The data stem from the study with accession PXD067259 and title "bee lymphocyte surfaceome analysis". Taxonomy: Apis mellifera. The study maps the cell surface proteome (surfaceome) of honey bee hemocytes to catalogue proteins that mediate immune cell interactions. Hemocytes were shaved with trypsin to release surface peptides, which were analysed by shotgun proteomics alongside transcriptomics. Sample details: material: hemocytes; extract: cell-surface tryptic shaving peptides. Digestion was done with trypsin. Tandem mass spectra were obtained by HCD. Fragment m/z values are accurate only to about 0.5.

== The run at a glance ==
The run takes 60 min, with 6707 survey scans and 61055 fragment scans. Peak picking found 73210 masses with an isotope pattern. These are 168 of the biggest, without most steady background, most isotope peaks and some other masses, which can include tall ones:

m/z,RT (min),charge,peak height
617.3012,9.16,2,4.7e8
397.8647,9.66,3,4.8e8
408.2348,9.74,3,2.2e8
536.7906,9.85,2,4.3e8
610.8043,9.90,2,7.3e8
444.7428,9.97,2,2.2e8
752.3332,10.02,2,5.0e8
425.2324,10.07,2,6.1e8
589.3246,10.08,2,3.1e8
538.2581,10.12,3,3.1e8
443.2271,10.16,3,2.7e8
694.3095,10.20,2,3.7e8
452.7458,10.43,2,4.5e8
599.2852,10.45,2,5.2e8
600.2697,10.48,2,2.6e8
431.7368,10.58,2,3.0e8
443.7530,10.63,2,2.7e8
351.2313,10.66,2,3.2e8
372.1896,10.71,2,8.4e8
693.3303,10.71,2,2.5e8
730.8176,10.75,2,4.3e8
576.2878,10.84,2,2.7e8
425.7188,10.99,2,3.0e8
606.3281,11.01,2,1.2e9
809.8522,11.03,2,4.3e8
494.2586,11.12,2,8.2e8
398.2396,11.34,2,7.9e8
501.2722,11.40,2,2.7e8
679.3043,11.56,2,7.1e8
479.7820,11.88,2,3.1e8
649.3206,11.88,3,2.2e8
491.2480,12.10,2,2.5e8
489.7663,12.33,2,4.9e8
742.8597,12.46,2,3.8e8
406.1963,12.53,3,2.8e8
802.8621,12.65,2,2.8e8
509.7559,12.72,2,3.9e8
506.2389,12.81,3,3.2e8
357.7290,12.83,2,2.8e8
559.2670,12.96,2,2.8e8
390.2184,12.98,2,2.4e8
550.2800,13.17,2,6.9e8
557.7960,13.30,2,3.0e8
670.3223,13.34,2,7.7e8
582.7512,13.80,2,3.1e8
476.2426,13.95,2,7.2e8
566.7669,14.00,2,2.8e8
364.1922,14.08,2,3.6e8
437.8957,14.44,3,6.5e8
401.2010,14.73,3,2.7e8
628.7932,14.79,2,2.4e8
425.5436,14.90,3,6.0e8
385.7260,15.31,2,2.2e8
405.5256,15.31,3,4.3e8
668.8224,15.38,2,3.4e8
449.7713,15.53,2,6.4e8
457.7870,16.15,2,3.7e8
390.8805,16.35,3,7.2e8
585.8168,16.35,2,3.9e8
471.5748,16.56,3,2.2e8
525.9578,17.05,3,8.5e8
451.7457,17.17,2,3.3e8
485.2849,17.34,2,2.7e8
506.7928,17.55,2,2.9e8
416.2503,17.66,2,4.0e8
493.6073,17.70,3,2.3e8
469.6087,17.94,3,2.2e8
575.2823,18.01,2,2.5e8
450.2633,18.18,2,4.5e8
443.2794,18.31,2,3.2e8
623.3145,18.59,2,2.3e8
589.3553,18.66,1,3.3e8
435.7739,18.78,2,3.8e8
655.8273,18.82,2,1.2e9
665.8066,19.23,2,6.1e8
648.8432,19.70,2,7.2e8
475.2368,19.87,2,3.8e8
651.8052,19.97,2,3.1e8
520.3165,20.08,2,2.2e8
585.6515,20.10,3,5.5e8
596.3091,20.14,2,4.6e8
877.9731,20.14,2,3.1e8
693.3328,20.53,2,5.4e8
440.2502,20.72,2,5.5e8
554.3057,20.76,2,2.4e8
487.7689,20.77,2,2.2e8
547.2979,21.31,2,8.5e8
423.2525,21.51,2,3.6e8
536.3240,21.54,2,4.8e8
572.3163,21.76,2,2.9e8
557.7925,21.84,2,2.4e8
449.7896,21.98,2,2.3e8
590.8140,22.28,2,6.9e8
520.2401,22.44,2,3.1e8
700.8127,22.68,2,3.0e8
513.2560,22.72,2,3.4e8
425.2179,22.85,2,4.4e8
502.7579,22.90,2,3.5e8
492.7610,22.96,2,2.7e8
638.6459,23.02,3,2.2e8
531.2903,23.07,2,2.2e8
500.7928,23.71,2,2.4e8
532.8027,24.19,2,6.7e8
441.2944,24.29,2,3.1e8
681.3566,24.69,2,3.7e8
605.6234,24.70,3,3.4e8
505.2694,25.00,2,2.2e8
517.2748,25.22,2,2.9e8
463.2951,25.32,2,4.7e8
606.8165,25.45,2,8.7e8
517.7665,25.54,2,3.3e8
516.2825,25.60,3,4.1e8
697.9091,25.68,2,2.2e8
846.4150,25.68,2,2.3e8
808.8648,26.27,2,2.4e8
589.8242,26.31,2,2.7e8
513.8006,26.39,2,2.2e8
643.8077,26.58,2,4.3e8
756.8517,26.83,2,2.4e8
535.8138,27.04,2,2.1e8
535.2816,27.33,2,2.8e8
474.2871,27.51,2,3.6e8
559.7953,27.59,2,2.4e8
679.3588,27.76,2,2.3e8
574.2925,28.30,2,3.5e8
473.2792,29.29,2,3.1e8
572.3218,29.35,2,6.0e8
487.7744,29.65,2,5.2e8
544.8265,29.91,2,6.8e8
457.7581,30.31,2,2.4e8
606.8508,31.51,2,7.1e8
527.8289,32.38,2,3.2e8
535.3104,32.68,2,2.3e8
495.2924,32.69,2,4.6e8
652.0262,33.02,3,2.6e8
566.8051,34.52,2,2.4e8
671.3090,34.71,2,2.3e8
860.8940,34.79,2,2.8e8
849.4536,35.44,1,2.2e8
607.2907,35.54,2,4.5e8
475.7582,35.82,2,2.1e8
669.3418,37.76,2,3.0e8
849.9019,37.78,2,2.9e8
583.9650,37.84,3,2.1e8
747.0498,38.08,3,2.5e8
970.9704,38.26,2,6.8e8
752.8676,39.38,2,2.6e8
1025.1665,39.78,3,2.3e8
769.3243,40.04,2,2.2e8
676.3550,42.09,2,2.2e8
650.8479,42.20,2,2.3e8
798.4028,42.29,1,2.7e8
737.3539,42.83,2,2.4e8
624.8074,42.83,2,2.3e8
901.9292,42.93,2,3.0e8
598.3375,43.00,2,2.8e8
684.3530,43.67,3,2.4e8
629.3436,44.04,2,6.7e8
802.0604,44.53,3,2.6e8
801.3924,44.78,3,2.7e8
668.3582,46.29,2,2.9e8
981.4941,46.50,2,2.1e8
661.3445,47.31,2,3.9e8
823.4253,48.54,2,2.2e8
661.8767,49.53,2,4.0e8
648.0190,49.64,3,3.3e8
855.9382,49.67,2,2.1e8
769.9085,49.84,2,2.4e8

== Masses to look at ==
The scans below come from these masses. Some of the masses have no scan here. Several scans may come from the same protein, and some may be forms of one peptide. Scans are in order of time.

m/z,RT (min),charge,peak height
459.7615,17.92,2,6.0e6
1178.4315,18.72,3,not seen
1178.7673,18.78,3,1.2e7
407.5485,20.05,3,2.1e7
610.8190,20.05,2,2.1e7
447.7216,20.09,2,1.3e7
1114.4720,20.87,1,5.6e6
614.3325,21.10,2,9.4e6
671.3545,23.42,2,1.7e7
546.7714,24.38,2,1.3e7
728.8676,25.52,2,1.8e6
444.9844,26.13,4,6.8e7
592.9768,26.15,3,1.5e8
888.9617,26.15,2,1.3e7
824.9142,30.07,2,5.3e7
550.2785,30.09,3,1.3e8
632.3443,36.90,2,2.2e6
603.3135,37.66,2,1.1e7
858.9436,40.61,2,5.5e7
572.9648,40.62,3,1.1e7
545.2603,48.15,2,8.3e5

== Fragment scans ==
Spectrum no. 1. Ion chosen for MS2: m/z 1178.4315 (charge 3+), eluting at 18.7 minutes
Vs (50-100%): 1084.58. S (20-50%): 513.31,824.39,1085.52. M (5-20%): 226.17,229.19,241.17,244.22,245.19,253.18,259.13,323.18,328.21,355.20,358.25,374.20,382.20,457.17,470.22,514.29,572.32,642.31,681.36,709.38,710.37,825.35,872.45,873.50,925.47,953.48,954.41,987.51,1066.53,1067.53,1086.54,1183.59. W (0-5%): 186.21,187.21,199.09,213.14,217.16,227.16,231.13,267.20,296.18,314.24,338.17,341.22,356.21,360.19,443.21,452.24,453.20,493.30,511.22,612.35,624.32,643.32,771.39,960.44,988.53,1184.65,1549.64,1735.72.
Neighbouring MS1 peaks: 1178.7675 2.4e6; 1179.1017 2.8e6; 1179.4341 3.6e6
Rank 1: ENEDNKDDDDDEDADEEENNVPDTEEHDEL
Confidence in the match: 0.90
Ions assigned: {"y9": 1084.58, "y9 M+1": 1085.52, "y4": 513.31, "y9-H2O": 1066.53, "b2-H2O": 226.17, "y7": 872.45, "y5": 642.31, "b2": 244.22, "y9-H2O M+1": 1067.53, "y4 M+1": 514.29, "b3-H2O": 355.20, "y7 M+1": 873.50, "y10": 1183.59, "y3-H2O": 358.25, "b4-H2O": 470.22, "y8": 987.51, "y5 M+1": 643.32, "y10 M+1": 1184.65, "y5-H2O": 624.32, "b8": 960.44, "y6": 771.39, "b13": 1549.64, "b15": 1735.72}

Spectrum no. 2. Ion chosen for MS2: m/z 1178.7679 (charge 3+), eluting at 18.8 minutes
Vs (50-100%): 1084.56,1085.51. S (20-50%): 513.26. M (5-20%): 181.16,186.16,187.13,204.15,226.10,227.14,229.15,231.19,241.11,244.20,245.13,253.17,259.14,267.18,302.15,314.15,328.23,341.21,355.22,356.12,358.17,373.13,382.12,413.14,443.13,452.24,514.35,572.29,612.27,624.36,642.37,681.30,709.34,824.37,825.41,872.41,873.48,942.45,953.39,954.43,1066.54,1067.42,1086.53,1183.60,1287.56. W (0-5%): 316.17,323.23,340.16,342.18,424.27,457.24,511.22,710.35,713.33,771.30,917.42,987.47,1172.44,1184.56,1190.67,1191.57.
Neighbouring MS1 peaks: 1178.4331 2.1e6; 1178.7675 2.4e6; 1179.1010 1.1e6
Rank 1: ENEDNKDDDDDEDADEEENNVPDTEEHDEL at M+1
Confidence in the match: 0.90
Ions assigned: {"y9": 1084.56, "y9 M+1": 1085.51, "y4": 513.26, "y5": 642.37, "y9-H2O": 1066.54, "b2": 244.20, "y7": 872.41, "b2-H2O": 226.10, "b3": 373.13, "y9-H2O M+1": 1067.42, "y7 M+1": 873.48, "b3-H2O": 355.22, "y10": 1183.60, "y5-H2O": 624.36, "y3-H2O": 358.17, "b8-H2O": 942.45, "y4 M+1": 514.35, "y8": 987.47, "y6": 771.30, "b6-NH3": 713.33, "y10 M+1": 1184.56}

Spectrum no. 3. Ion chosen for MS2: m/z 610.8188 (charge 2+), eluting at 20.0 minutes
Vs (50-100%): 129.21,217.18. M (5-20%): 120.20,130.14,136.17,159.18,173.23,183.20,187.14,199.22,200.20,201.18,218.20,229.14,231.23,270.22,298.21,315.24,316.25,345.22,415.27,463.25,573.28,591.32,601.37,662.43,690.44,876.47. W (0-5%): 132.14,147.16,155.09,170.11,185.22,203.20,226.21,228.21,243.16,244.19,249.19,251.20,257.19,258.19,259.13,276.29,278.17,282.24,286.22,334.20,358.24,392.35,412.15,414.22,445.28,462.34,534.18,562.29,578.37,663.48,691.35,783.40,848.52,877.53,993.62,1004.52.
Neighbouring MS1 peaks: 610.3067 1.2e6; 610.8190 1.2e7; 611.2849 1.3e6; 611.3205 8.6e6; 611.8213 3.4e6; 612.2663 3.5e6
Rank 1: KFGEEVWKPT
Confidence in the match: 0.99
Ions assigned: {"y2": 217.18, "b3-H2O": 315.24, "b6": 690.44, "b7": 876.47, "Imm-W": 159.18, "b5": 591.32, "a6": 662.43, "y2-H2O": 199.22, "y3": 345.22, "b5-H2O": 573.28, "a7": 848.52, "b4-NH3": 445.28, "b4": 462.34, "b8": 1004.52, "b2": 276.29, "b7 M+1": 877.53, "b6 M+1": 691.35}

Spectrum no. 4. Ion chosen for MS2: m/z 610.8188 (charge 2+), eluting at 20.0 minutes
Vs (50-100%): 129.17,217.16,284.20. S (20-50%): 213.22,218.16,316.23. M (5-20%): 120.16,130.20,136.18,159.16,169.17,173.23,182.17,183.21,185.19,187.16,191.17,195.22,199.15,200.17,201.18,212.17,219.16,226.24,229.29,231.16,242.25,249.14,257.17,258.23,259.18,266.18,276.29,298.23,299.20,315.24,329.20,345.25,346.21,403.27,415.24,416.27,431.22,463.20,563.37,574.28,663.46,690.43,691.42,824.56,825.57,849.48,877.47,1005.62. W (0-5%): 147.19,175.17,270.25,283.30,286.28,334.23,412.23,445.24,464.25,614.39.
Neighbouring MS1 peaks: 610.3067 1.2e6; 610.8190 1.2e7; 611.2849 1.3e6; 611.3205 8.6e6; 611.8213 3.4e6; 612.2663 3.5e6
The same precursor as scan 3 and at about the same time. Shared peaks include that scan's b2, b6, y2 and y3.
Rank 1: KFGEEVWKPT
Confidence in the match: 0.99
Ions assigned: {"y2": 217.16, "b3-NH3": 316.23, "b3-H2O": 315.24, "Imm-W": 159.16, "b6": 690.43, "y2-H2O": 199.15, "b2-H2O": 258.23, "y3": 345.25, "b2": 276.29, "b5-NH3": 574.28, "b4-NH3": 445.24}

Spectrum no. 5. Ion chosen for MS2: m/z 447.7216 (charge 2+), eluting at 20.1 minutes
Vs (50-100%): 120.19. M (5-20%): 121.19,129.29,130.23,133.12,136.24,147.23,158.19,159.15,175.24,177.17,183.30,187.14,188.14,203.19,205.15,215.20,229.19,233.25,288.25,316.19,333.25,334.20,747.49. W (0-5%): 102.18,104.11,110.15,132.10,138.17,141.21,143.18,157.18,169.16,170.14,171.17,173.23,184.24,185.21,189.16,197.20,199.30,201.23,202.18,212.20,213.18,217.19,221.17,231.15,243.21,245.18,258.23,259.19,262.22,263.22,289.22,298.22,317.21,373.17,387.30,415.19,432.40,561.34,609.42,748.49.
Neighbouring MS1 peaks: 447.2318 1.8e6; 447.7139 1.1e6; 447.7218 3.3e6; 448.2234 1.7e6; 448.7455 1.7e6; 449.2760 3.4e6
Rank 1: FGEEVWK
Confidence in the match: 0.99
Ions assigned: {"y2": 333.25, "b3-H2O or y2-NH3": 316.19, "Imm-W": 159.15, "y1": 147.23, "b2-H2O": 187.14, "b2": 205.15, "a2": 177.17, "y6": 747.49, "b3": 334.20, "y3": 432.40, "y4": 561.34}

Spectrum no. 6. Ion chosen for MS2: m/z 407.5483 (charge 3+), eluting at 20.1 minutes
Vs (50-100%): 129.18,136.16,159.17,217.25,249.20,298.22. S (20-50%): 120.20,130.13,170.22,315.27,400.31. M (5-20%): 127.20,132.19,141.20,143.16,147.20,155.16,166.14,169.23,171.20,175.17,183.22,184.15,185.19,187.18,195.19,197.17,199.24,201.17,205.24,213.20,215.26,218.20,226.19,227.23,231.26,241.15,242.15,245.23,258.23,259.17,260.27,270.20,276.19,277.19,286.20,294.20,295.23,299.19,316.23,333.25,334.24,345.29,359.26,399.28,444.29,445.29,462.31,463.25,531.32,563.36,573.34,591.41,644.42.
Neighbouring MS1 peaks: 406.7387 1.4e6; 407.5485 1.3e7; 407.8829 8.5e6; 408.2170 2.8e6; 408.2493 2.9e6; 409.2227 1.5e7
Same neutral mass as scan 3, at another charge and at about the same time. Shared peaks include scan 3's b2, b4, b5, y2 and y3.
Rank 1: KFGEEVWKPT
Confidence in the match: 0.99
Ions assigned: {"y2": 217.25, "Imm-W": 159.17, "b3-H2O or y5 2+": 315.27, "y3": 345.29, "b2-H2O": 258.23, "y2-H2O": 199.24, "b5": 591.41, "b4": 462.31, "b4-H2O": 444.29, "b3": 333.25, "b2": 276.19, "y4": 531.32, "b5-H2O": 573.34}

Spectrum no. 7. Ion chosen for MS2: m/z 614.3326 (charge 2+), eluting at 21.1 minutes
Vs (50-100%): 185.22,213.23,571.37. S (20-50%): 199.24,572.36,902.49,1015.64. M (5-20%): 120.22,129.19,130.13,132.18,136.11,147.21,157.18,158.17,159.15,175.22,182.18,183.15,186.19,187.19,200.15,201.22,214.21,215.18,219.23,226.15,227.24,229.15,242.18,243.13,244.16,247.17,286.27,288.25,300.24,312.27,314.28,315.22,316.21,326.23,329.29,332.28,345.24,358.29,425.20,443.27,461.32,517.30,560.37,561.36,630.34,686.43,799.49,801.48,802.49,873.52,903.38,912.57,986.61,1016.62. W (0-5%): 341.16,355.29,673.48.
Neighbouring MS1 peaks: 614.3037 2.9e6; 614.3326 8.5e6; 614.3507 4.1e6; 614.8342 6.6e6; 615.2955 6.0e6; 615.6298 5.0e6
Rank 1: VLITDDPEVAR
Confidence in the match: 0.99
Ions assigned: {"y5": 571.37, "a2": 185.22, "b2": 213.23, "y8": 902.49, "y9": 1015.64, "y5 M+1": 572.36, "y6": 686.43, "y1": 175.22, "y9 M+1": 1016.62, "y7": 801.48, "y8 M+1": 903.38, "y3": 345.24, "y7 M+1": 802.49, "y1-NH3": 158.17, "b3": 326.23, "y1-H2O": 157.18, "y5 2+": 286.27}

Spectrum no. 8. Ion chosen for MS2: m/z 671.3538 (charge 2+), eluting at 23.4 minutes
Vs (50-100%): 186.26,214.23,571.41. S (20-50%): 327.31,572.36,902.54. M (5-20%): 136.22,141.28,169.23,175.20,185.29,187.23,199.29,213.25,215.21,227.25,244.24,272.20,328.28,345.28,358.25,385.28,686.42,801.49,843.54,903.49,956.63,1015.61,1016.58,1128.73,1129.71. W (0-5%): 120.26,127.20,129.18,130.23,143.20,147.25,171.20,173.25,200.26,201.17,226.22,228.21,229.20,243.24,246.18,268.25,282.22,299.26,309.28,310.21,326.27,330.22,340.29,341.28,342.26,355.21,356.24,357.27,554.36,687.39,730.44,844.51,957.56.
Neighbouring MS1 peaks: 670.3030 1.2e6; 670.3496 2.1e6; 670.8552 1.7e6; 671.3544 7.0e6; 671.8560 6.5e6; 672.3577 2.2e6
Relative to scan 7, the neutral mass is about 114.04 Da heavier. Shared peaks include that scan's y1, y3, y5, y6, y7, y8 and y9. Shifted by that mass: scan 7's b2 to 327.31 (b3 here).
Rank 1: NVLITDDPEVAR
Confidence in the match: 0.99
Ions assigned: {"y5": 571.41, "a2": 186.26, "b2": 214.23, "b3": 327.31, "y8": 902.54, "y5 M+1": 572.36, "y9": 1015.61, "y10": 1128.73, "y8 M+1": 903.49, "y6": 686.42, "y10 M+1": 1129.71, "y1": 175.20, "y9 M+1": 1016.58, "y3": 345.28, "y7": 801.49, "b3-NH3": 310.21, "y5-NH3": 554.36, "a3": 299.26, "y6 M+1": 687.39, "b3-H2O": 309.28, "y2": 246.18}

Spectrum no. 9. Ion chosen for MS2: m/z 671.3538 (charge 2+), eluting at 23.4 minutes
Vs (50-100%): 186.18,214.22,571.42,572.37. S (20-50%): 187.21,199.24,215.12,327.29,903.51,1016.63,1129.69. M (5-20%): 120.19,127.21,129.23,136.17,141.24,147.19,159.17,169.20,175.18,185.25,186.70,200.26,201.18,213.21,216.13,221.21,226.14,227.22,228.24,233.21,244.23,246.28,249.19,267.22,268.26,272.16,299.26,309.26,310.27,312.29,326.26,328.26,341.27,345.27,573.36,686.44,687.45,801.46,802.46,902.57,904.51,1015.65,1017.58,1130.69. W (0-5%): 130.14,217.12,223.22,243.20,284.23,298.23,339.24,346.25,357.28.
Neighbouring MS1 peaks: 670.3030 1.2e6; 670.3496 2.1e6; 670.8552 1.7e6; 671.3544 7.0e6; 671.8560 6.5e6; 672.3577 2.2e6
The same precursor as scan 8 and at about the same time. The peaks in common include that scan's y1, y2, y3, y5, y6, y7, y8 and y9.
Rank 1: NVLITDDPEVAR
Confidence in the match: 0.99
Ions assigned: {"a2": 186.18, "y5": 571.42, "b2": 214.22, "b3": 327.29, "y8": 902.57, "y1": 175.18, "y3": 345.27, "b3-NH3": 310.27, "y6": 686.44, "y9": 1015.65, "b3-H2O": 309.26, "a3": 299.26, "y7": 801.46, "y2": 246.28}

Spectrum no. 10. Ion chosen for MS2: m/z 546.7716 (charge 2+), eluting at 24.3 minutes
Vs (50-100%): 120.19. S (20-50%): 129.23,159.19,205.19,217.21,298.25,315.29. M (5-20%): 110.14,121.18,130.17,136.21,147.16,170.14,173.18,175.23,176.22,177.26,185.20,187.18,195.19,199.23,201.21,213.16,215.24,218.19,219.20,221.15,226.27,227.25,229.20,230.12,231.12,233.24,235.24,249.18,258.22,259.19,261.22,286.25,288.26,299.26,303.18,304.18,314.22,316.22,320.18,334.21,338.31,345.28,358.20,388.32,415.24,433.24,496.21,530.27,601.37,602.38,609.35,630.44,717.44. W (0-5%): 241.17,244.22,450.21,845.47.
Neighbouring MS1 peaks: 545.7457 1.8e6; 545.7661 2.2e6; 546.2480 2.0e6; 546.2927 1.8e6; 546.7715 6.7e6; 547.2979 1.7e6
Against scan 3, this peptide measures about 128.09 Da lighter. Shared peaks include that scan's y2 and y3. Shifted by that mass: scan 3's b4 to 334.21 (b3 here).
Rank 1: FGEEVWKPT
Confidence in the match: 0.99
Ions assigned: {"y2": 217.21, "Imm-W": 159.19, "b2": 205.19, "y3": 345.28, "b2-H2O": 187.18, "y2-H2O": 199.23, "a2": 177.26, "b3": 334.21, "y5": 630.44}

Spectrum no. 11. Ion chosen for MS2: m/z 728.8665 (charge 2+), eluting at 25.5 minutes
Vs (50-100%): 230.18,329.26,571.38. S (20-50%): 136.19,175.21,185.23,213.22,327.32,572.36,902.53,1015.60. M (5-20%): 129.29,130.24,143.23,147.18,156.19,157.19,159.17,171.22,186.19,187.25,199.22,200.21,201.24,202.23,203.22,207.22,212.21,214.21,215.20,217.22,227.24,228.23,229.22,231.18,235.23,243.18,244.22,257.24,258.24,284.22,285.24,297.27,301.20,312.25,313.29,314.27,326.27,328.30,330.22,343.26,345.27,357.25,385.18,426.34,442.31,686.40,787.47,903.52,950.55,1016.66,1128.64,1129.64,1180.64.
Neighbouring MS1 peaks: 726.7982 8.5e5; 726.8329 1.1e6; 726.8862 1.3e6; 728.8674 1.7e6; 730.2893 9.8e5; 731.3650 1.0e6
Against scan 8, the neutral mass is about 115.03 Da heavier. Recurring here: that scan's y1, y3, y5, y6, y8, y9 and y10. Shifted by that mass: scan 8's b2 to 329.26 (b3 here), b3 to 442.31 (b4 here).
Rank 1: DNVLITDDPEVAR
Confidence in the match: 0.99
Ions assigned: {"b2": 230.18, "y5": 571.38, "b3": 329.26, "b2-NH3": 213.22, "y8": 902.53, "y5 M+1": 572.36, "y9": 1015.60, "y3-H2O": 327.32, "y1": 175.21, "a3": 301.20, "y8 M+1": 903.52, "y10": 1128.64, "b4": 442.31, "y9 M+1": 1016.66, "y1-H2O": 157.19, "y6": 686.40, "b2-H2O": 212.21, "y3": 345.27, "b3-NH3": 312.25, "y2-NH3": 229.22, "y10 M+1": 1129.64}

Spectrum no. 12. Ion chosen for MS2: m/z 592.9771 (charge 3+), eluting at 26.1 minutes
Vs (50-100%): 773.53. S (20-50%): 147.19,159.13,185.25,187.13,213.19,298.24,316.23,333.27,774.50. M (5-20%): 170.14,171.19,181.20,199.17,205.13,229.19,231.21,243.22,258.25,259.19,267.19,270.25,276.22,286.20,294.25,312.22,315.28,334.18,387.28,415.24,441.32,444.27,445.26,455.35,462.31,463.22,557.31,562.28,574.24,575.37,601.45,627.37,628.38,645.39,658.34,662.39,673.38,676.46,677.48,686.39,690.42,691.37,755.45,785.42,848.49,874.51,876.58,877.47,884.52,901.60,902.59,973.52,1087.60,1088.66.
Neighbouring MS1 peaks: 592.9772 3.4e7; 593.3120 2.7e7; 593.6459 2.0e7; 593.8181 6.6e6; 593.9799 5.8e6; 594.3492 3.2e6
Compared with scan 6, the neutral mass is about 556.29 Da heavier. Shifted by that mass: scan 6's y2 to 773.53 (y7 here), y3 to 901.60 (y8 here), y4 to 1087.60 (y9 here).
Rank 1: KFGEEVWKPTLEGEK
Confidence in the match: 0.99
Ions assigned: {"y7": 773.53, "Imm-W": 159.13, "y7 M+1": 774.50, "b3-NH3 or y3-NH3": 316.23, "y3 or b3": 333.27, "y1": 147.19, "y5": 575.37, "y4 or b4": 462.31, "y6": 676.46, "y8": 901.60, "y9": 1087.60, "b3-H2O or y3-H2O": 315.28, "b6": 690.42, "y7 2+": 387.28, "y7-H2O": 755.45, "b5-NH3": 574.24, "b2-H2O or y2-H2O": 258.25, "b7": 876.58, "a6": 662.39, "y9 M+1": 1088.66, "b4-H2O or y4-H2O": 444.27, "y8 M+1": 902.59, "b6-NH3": 673.38, "b7 M+1": 877.47, "y5-H2O": 557.31, "y8-NH3": 884.52, "b6 M+1": 691.37, "y6 M+1": 677.48}

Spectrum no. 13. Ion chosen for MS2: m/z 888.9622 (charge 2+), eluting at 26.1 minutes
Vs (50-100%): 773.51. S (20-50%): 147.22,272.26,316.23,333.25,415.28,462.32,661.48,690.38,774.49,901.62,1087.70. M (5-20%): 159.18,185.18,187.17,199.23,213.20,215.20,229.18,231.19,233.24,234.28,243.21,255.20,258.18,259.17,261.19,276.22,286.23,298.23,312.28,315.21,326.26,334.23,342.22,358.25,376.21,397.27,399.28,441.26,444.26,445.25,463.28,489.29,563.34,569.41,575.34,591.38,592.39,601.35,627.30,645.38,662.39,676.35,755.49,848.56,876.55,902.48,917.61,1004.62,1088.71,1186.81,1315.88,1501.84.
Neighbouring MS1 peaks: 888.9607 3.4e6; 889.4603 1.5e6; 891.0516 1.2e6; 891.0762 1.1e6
The same neutral mass as scan 12, at another charge and at about the same time. Shared peaks include scan 12's b6, b7, y1, y5, y6, y7, y8 and y9.
Rank 1: KFGEEVWKPTLEGEK
Confidence in the match: 0.99
Ions assigned: {"y7": 773.51, "y3 or b3": 333.25, "y4 or b4": 462.32, "y9": 1087.70, "y8": 901.62, "b3-NH3 or y3-NH3": 316.23, "y7 M+1": 774.49, "y1": 147.22, "b6": 690.38, "y4-H2O or b4-H2O": 444.26, "b3-H2O or y3-H2O": 315.21, "b2-NH3 or y2-NH3": 259.17, "b2-H2O or y2-H2O": 258.18, "y7-H2O": 755.49, "b7": 876.55, "y9 M+1": 1088.71, "y5": 575.34, "y2 or b2": 276.22, "Imm-W": 159.18, "y10": 1186.81, "b5": 591.38, "b8": 1004.62, "y13 or b13": 1501.84, "y8 M+1": 902.48, "y6": 676.35, "y11 or b11": 1315.88, "a5": 563.34, "a7": 848.56}

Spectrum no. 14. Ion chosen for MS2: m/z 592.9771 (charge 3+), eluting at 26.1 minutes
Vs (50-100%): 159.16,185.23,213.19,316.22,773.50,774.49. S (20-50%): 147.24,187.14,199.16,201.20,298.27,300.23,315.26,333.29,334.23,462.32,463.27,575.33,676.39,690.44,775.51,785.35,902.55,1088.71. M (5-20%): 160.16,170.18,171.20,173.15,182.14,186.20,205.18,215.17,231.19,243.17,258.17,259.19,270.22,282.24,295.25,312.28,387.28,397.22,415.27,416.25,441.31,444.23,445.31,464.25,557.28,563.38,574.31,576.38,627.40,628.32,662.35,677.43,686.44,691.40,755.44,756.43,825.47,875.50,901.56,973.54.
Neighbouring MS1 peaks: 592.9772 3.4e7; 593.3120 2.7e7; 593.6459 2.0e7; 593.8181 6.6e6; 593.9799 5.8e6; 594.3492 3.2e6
The same precursor as scan 12 and at about the same time. Shared peaks include that scan's b6, y1, y5, y6, y7, y7 2+ and y8.
Rank 1: KFGEEVWKPTLEGEK
Confidence in the match: 0.99
Ions assigned: {"y7": 773.50, "Imm-W": 159.16, "b3-NH3 or y3-NH3": 316.22, "y3 or b3": 333.29, "y1": 147.24, "y5": 575.33, "b3-H2O or y3-H2O": 315.26, "y4 or b4": 462.32, "b6": 690.44, "y6": 676.39, "b2-NH3 or y2-NH3": 259.19, "y8": 901.56, "y7-NH3": 756.43, "y7-H2O": 755.44, "b2-H2O or y2-H2O": 258.17, "y7 2+": 387.28, "b5-NH3": 574.31, "y5 M+1": 576.38, "a5": 563.38, "b4-NH3 or y4-NH3": 445.31, "b4-H2O or y4-H2O": 444.23}

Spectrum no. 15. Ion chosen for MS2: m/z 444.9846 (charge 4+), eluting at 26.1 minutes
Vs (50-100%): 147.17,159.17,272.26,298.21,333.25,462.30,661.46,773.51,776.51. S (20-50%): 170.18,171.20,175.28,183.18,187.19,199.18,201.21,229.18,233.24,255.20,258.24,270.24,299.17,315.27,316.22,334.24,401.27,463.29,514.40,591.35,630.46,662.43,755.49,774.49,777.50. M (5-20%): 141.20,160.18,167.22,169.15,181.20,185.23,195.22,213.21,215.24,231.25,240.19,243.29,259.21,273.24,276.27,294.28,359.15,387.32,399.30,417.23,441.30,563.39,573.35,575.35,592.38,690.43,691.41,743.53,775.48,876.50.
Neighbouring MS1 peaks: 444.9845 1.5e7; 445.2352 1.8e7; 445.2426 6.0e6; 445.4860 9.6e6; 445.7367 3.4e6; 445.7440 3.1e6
The same neutral mass as scan 12, in a different charge state and at about the same time. Recurring here: scan 12's b6, b7, y1, y5, y7 and y7 2+.
Rank 1: KFGEEVWKPTLEGEK
Confidence in the match: 0.99
Ions assigned: {"Imm-W": 159.17, "y7": 773.51, "y3 or b3": 333.25, "y4 or b4": 462.30, "y1": 147.17, "y7 M+1": 774.49, "b5": 591.35, "b2-H2O or y2-H2O": 258.24, "b3-NH3 or y3-NH3": 316.22, "b3-H2O or y3-H2O": 315.27, "y7-H2O": 755.49, "b6": 690.43, "y2 or b2": 276.27, "y5": 575.35, "a5": 563.39, "b5 M+1": 592.38, "b3 2+ or y3 2+": 167.22, "b5-H2O": 573.35, "y7 2+": 387.32, "b7": 876.50}

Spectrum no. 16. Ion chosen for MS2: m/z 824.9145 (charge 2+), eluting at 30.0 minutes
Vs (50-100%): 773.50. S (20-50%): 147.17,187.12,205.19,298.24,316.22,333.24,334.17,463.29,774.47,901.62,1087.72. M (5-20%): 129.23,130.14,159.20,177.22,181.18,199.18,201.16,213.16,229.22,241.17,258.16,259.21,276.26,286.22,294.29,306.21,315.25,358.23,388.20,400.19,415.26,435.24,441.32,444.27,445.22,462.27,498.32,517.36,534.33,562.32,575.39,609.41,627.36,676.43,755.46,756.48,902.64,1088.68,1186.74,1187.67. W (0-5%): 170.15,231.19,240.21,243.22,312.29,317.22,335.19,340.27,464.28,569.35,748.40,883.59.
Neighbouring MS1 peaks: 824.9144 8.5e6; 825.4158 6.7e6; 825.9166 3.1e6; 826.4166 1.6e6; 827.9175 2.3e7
Against scan 15, the neutral mass is about 128.09 Da lighter. Recurring here: that scan's y1, y5 and y7. Moved by the same mass: that scan's b5 to 463.29 (b4 here), b6 to 562.32 (b5 here), b7 to 748.40 (b6 here).
Rank 1: FGEEVWKPTLEGEK
Confidence in the match: 0.99
Ions assigned: {"y7": 773.50, "b3": 334.17, "b2": 205.19, "y8": 901.62, "b3-H2O": 316.22, "b4": 463.29, "y9": 1087.72, "y7 M+1": 774.47, "y3": 333.24, "b2-H2O": 187.12, "y1": 147.17, "y2-NH3": 259.21, "Imm-W": 159.20, "y3-H2O": 315.25, "y1-H2O": 129.23, "y7-H2O": 755.46, "y4": 462.27, "y5": 575.39, "y9 M+1": 1088.68, "a5": 534.33, "a4": 435.24, "y8 M+1": 902.64, "y10": 1186.74, "a2": 177.22, "y2-H2O": 258.16, "a3": 306.21, "b5": 562.32, "b4-H2O": 445.22, "y6": 676.43, "y4-H2O": 444.27, "y2": 276.26, "b10": 1187.67, "y8-H2O": 883.59, "b6": 748.40, "b4 M+1": 464.28}

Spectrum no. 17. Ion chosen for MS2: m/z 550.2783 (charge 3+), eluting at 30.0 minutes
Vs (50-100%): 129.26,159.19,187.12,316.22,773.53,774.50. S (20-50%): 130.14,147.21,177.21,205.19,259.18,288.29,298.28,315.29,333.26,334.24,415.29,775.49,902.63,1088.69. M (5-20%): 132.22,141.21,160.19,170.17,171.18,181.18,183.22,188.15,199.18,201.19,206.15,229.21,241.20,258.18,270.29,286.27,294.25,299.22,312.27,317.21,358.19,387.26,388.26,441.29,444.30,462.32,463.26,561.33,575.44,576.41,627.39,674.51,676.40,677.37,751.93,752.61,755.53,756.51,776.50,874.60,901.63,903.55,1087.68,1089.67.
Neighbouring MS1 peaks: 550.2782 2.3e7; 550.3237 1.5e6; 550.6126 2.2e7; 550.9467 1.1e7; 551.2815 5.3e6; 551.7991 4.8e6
Same neutral mass as scan 16, at another charge and at about the same time. Recurring here: scan 16's y1, y3, y4, y5, y6, y7, y8 and y9.
Rank 1: FGEEVWKPTLEGEK
Confidence in the match: 0.99
Ions assigned: {"y7": 773.53, "y1-H2O": 129.26, "b3-H2O or y3-NH3": 316.22, "Imm-W": 159.19, "b2": 205.19, "y3": 333.26, "a2": 177.21, "y3-H2O": 315.29, "y1": 147.21, "y2-NH3": 259.18, "y5 2+": 288.29, "y8": 901.63, "b4": 463.26, "y5": 575.44, "y4": 462.32, "y6": 676.40, "y7 2+": 387.26, "y7-NH3": 756.51, "y7-H2O": 755.53, "y9": 1087.68, "y2-H2O": 258.18, "y4-H2O": 444.30}

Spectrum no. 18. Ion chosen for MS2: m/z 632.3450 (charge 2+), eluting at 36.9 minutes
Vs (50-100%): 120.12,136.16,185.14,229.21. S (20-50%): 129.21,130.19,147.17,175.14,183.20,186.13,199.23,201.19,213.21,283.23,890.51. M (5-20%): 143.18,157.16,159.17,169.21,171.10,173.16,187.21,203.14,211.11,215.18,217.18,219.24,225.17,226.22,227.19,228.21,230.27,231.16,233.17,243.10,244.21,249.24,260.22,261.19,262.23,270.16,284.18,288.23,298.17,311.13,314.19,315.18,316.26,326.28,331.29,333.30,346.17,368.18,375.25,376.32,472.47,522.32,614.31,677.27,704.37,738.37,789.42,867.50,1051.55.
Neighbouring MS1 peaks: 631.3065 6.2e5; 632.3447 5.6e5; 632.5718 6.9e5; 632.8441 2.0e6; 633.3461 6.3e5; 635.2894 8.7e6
Rank 1: IVALESEFLDK
Confidence in the match: 0.99
Ions assigned: {"a2": 185.14, "Imm-F": 120.12, "b2": 213.21, "y1-H2O": 129.21, "y1": 147.17, "y3": 375.25, "y2": 262.23, "y4": 522.32, "y9": 1051.55, "y2-H2O": 244.21, "y7": 867.50, "y5 2+": 326.28, "y6": 738.37}

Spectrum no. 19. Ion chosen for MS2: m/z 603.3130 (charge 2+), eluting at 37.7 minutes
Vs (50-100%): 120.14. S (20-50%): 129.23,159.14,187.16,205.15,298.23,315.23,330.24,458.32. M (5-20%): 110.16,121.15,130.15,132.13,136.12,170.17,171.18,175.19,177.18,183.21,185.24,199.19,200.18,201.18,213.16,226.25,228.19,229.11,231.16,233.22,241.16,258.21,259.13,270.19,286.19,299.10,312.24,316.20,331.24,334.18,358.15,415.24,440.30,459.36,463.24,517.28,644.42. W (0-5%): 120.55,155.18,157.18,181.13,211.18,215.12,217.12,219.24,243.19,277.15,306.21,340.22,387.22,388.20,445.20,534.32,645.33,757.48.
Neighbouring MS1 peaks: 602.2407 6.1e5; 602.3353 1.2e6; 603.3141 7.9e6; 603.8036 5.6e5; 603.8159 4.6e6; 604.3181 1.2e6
Relative to scan 10, this peptide measures about 113.08 Da heavier. The peaks in common include scan 10's b2 and b3. Moved by the same mass: that scan's y2 to 330.24 (y3 here), y3 to 458.32 (y4 here).
Rank 1: FGEEVWKPTL
Confidence in the match: 0.99
Ions assigned: {"y3": 330.24, "b2": 205.15, "Imm-W": 159.14, "b2-H2O": 187.16, "y4": 458.32, "a2": 177.18, "b3": 334.18, "y2": 233.22, "b4": 463.24, "y4-H2O": 440.30, "y5": 644.42, "y1": 132.13, "y4 M+1": 459.36, "y3-H2O": 312.24, "b4-H2O": 445.20, "a3": 306.21, "a5": 534.32}

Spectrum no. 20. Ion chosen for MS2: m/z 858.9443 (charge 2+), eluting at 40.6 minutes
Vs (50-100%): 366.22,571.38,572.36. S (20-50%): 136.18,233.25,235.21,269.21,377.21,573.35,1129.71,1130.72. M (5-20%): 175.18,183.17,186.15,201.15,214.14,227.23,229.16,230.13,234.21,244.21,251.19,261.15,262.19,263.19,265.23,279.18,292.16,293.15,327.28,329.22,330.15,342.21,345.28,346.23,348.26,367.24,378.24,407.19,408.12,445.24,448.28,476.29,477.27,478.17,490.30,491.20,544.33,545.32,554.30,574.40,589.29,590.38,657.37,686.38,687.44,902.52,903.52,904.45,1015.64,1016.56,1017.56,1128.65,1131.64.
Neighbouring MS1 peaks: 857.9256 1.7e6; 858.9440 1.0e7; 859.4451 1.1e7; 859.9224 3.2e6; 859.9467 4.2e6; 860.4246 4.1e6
Relative to scan 11, this peptide measures about 260.16 Da heavier. The peaks in common include scan 11's y1, y3, y5, y6, y8, y9 and y10. Moved by the same mass: scan 11's b2 to 490.30 (b4 here), b3 to 589.29 (b5 here).
Rank 1: IFDNVLITDDPEVAR
Confidence in the match: 0.99
Ions assigned: {"y5": 571.38, "a2": 233.25, "y8": 902.52, "y2-NH3": 229.16, "b2": 261.15, "y10": 1128.65, "y9": 1015.64, "y6": 686.38, "y1": 175.18, "y3": 345.28, "b5": 589.29, "y3-H2O": 327.28, "b2-NH3": 244.21, "b4": 490.30, "y5-NH3": 554.30, "a3": 348.26}

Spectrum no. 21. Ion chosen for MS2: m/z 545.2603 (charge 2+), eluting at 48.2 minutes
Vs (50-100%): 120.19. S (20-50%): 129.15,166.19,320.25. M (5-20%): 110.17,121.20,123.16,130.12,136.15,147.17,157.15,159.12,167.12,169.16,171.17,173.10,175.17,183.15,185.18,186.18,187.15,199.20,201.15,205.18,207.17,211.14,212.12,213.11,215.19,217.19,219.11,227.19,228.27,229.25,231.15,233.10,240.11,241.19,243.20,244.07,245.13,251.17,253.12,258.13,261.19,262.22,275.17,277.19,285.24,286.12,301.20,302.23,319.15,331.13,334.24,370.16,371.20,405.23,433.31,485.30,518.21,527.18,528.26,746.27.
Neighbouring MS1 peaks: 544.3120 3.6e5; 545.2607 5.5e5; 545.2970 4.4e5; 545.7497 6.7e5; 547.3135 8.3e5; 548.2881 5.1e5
Rank 1: none found

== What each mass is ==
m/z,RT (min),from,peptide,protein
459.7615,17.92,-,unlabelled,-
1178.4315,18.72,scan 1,ENEDNKDDDDDEDADEEENNVPDTEEHDEL,Calreticulin (A0A7M7GLV6)
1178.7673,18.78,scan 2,ENEDNKDDDDDEDADEEENNVPDTEEHDEL at M+1,Calreticulin (A0A7M7GLV6)
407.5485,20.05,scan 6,KFGEEVWKPT,Calreticulin (A0A7M7GLV6)
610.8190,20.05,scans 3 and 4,KFGEEVWKPT,Calreticulin (A0A7M7GLV6)
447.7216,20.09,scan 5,FGEEVWK,Calreticulin (A0A7M7GLV6)
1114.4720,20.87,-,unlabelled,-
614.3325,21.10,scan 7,VLITDDPEVAR,Calreticulin (A0A7M7GLV6)
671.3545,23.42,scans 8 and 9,NVLITDDPEVAR,Calreticulin (A0A7M7GLV6)
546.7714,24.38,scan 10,FGEEVWKPT,Calreticulin (A0A7M7GLV6)
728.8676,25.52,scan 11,DNVLITDDPEVAR,Calreticulin (A0A7M7GLV6)
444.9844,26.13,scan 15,KFGEEVWKPTLEGEK,Calreticulin (A0A7M7GLV6)
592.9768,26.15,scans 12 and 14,KFGEEVWKPTLEGEK,Calreticulin (A0A7M7GLV6)
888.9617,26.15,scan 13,KFGEEVWKPTLEGEK,Calreticulin (A0A7M7GLV6)
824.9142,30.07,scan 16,FGEEVWKPTLEGEK,Calreticulin (A0A7M7GLV6)
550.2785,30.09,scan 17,FGEEVWKPTLEGEK,Calreticulin (A0A7M7GLV6)
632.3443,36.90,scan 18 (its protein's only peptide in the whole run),IVALESEFLDK,Probable DNA double-strand break repair Rad50 ATPase isoform X1 (A0A7M7IK49) (rests on one peptide)
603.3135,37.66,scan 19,FGEEVWKPTL,Calreticulin (A0A7M7GLV6)
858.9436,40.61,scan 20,IFDNVLITDDPEVAR,Calreticulin (A0A7M7GLV6)
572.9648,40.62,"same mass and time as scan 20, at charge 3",IFDNVLITDDPEVAR,Calreticulin (A0A7M7GLV6)
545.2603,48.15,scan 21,unlabelled,-

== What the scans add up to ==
- Scans 1, 2, 3, 4, 5, 6, 7, 8, 9, 10, 11, 12, 13, 14, 15, 16, 17, 19 and 20: 11 peptides of Calreticulin (409165, A0A7M7GLV6). These scans cover residues 325-354 and 374-403 of its 403 residues.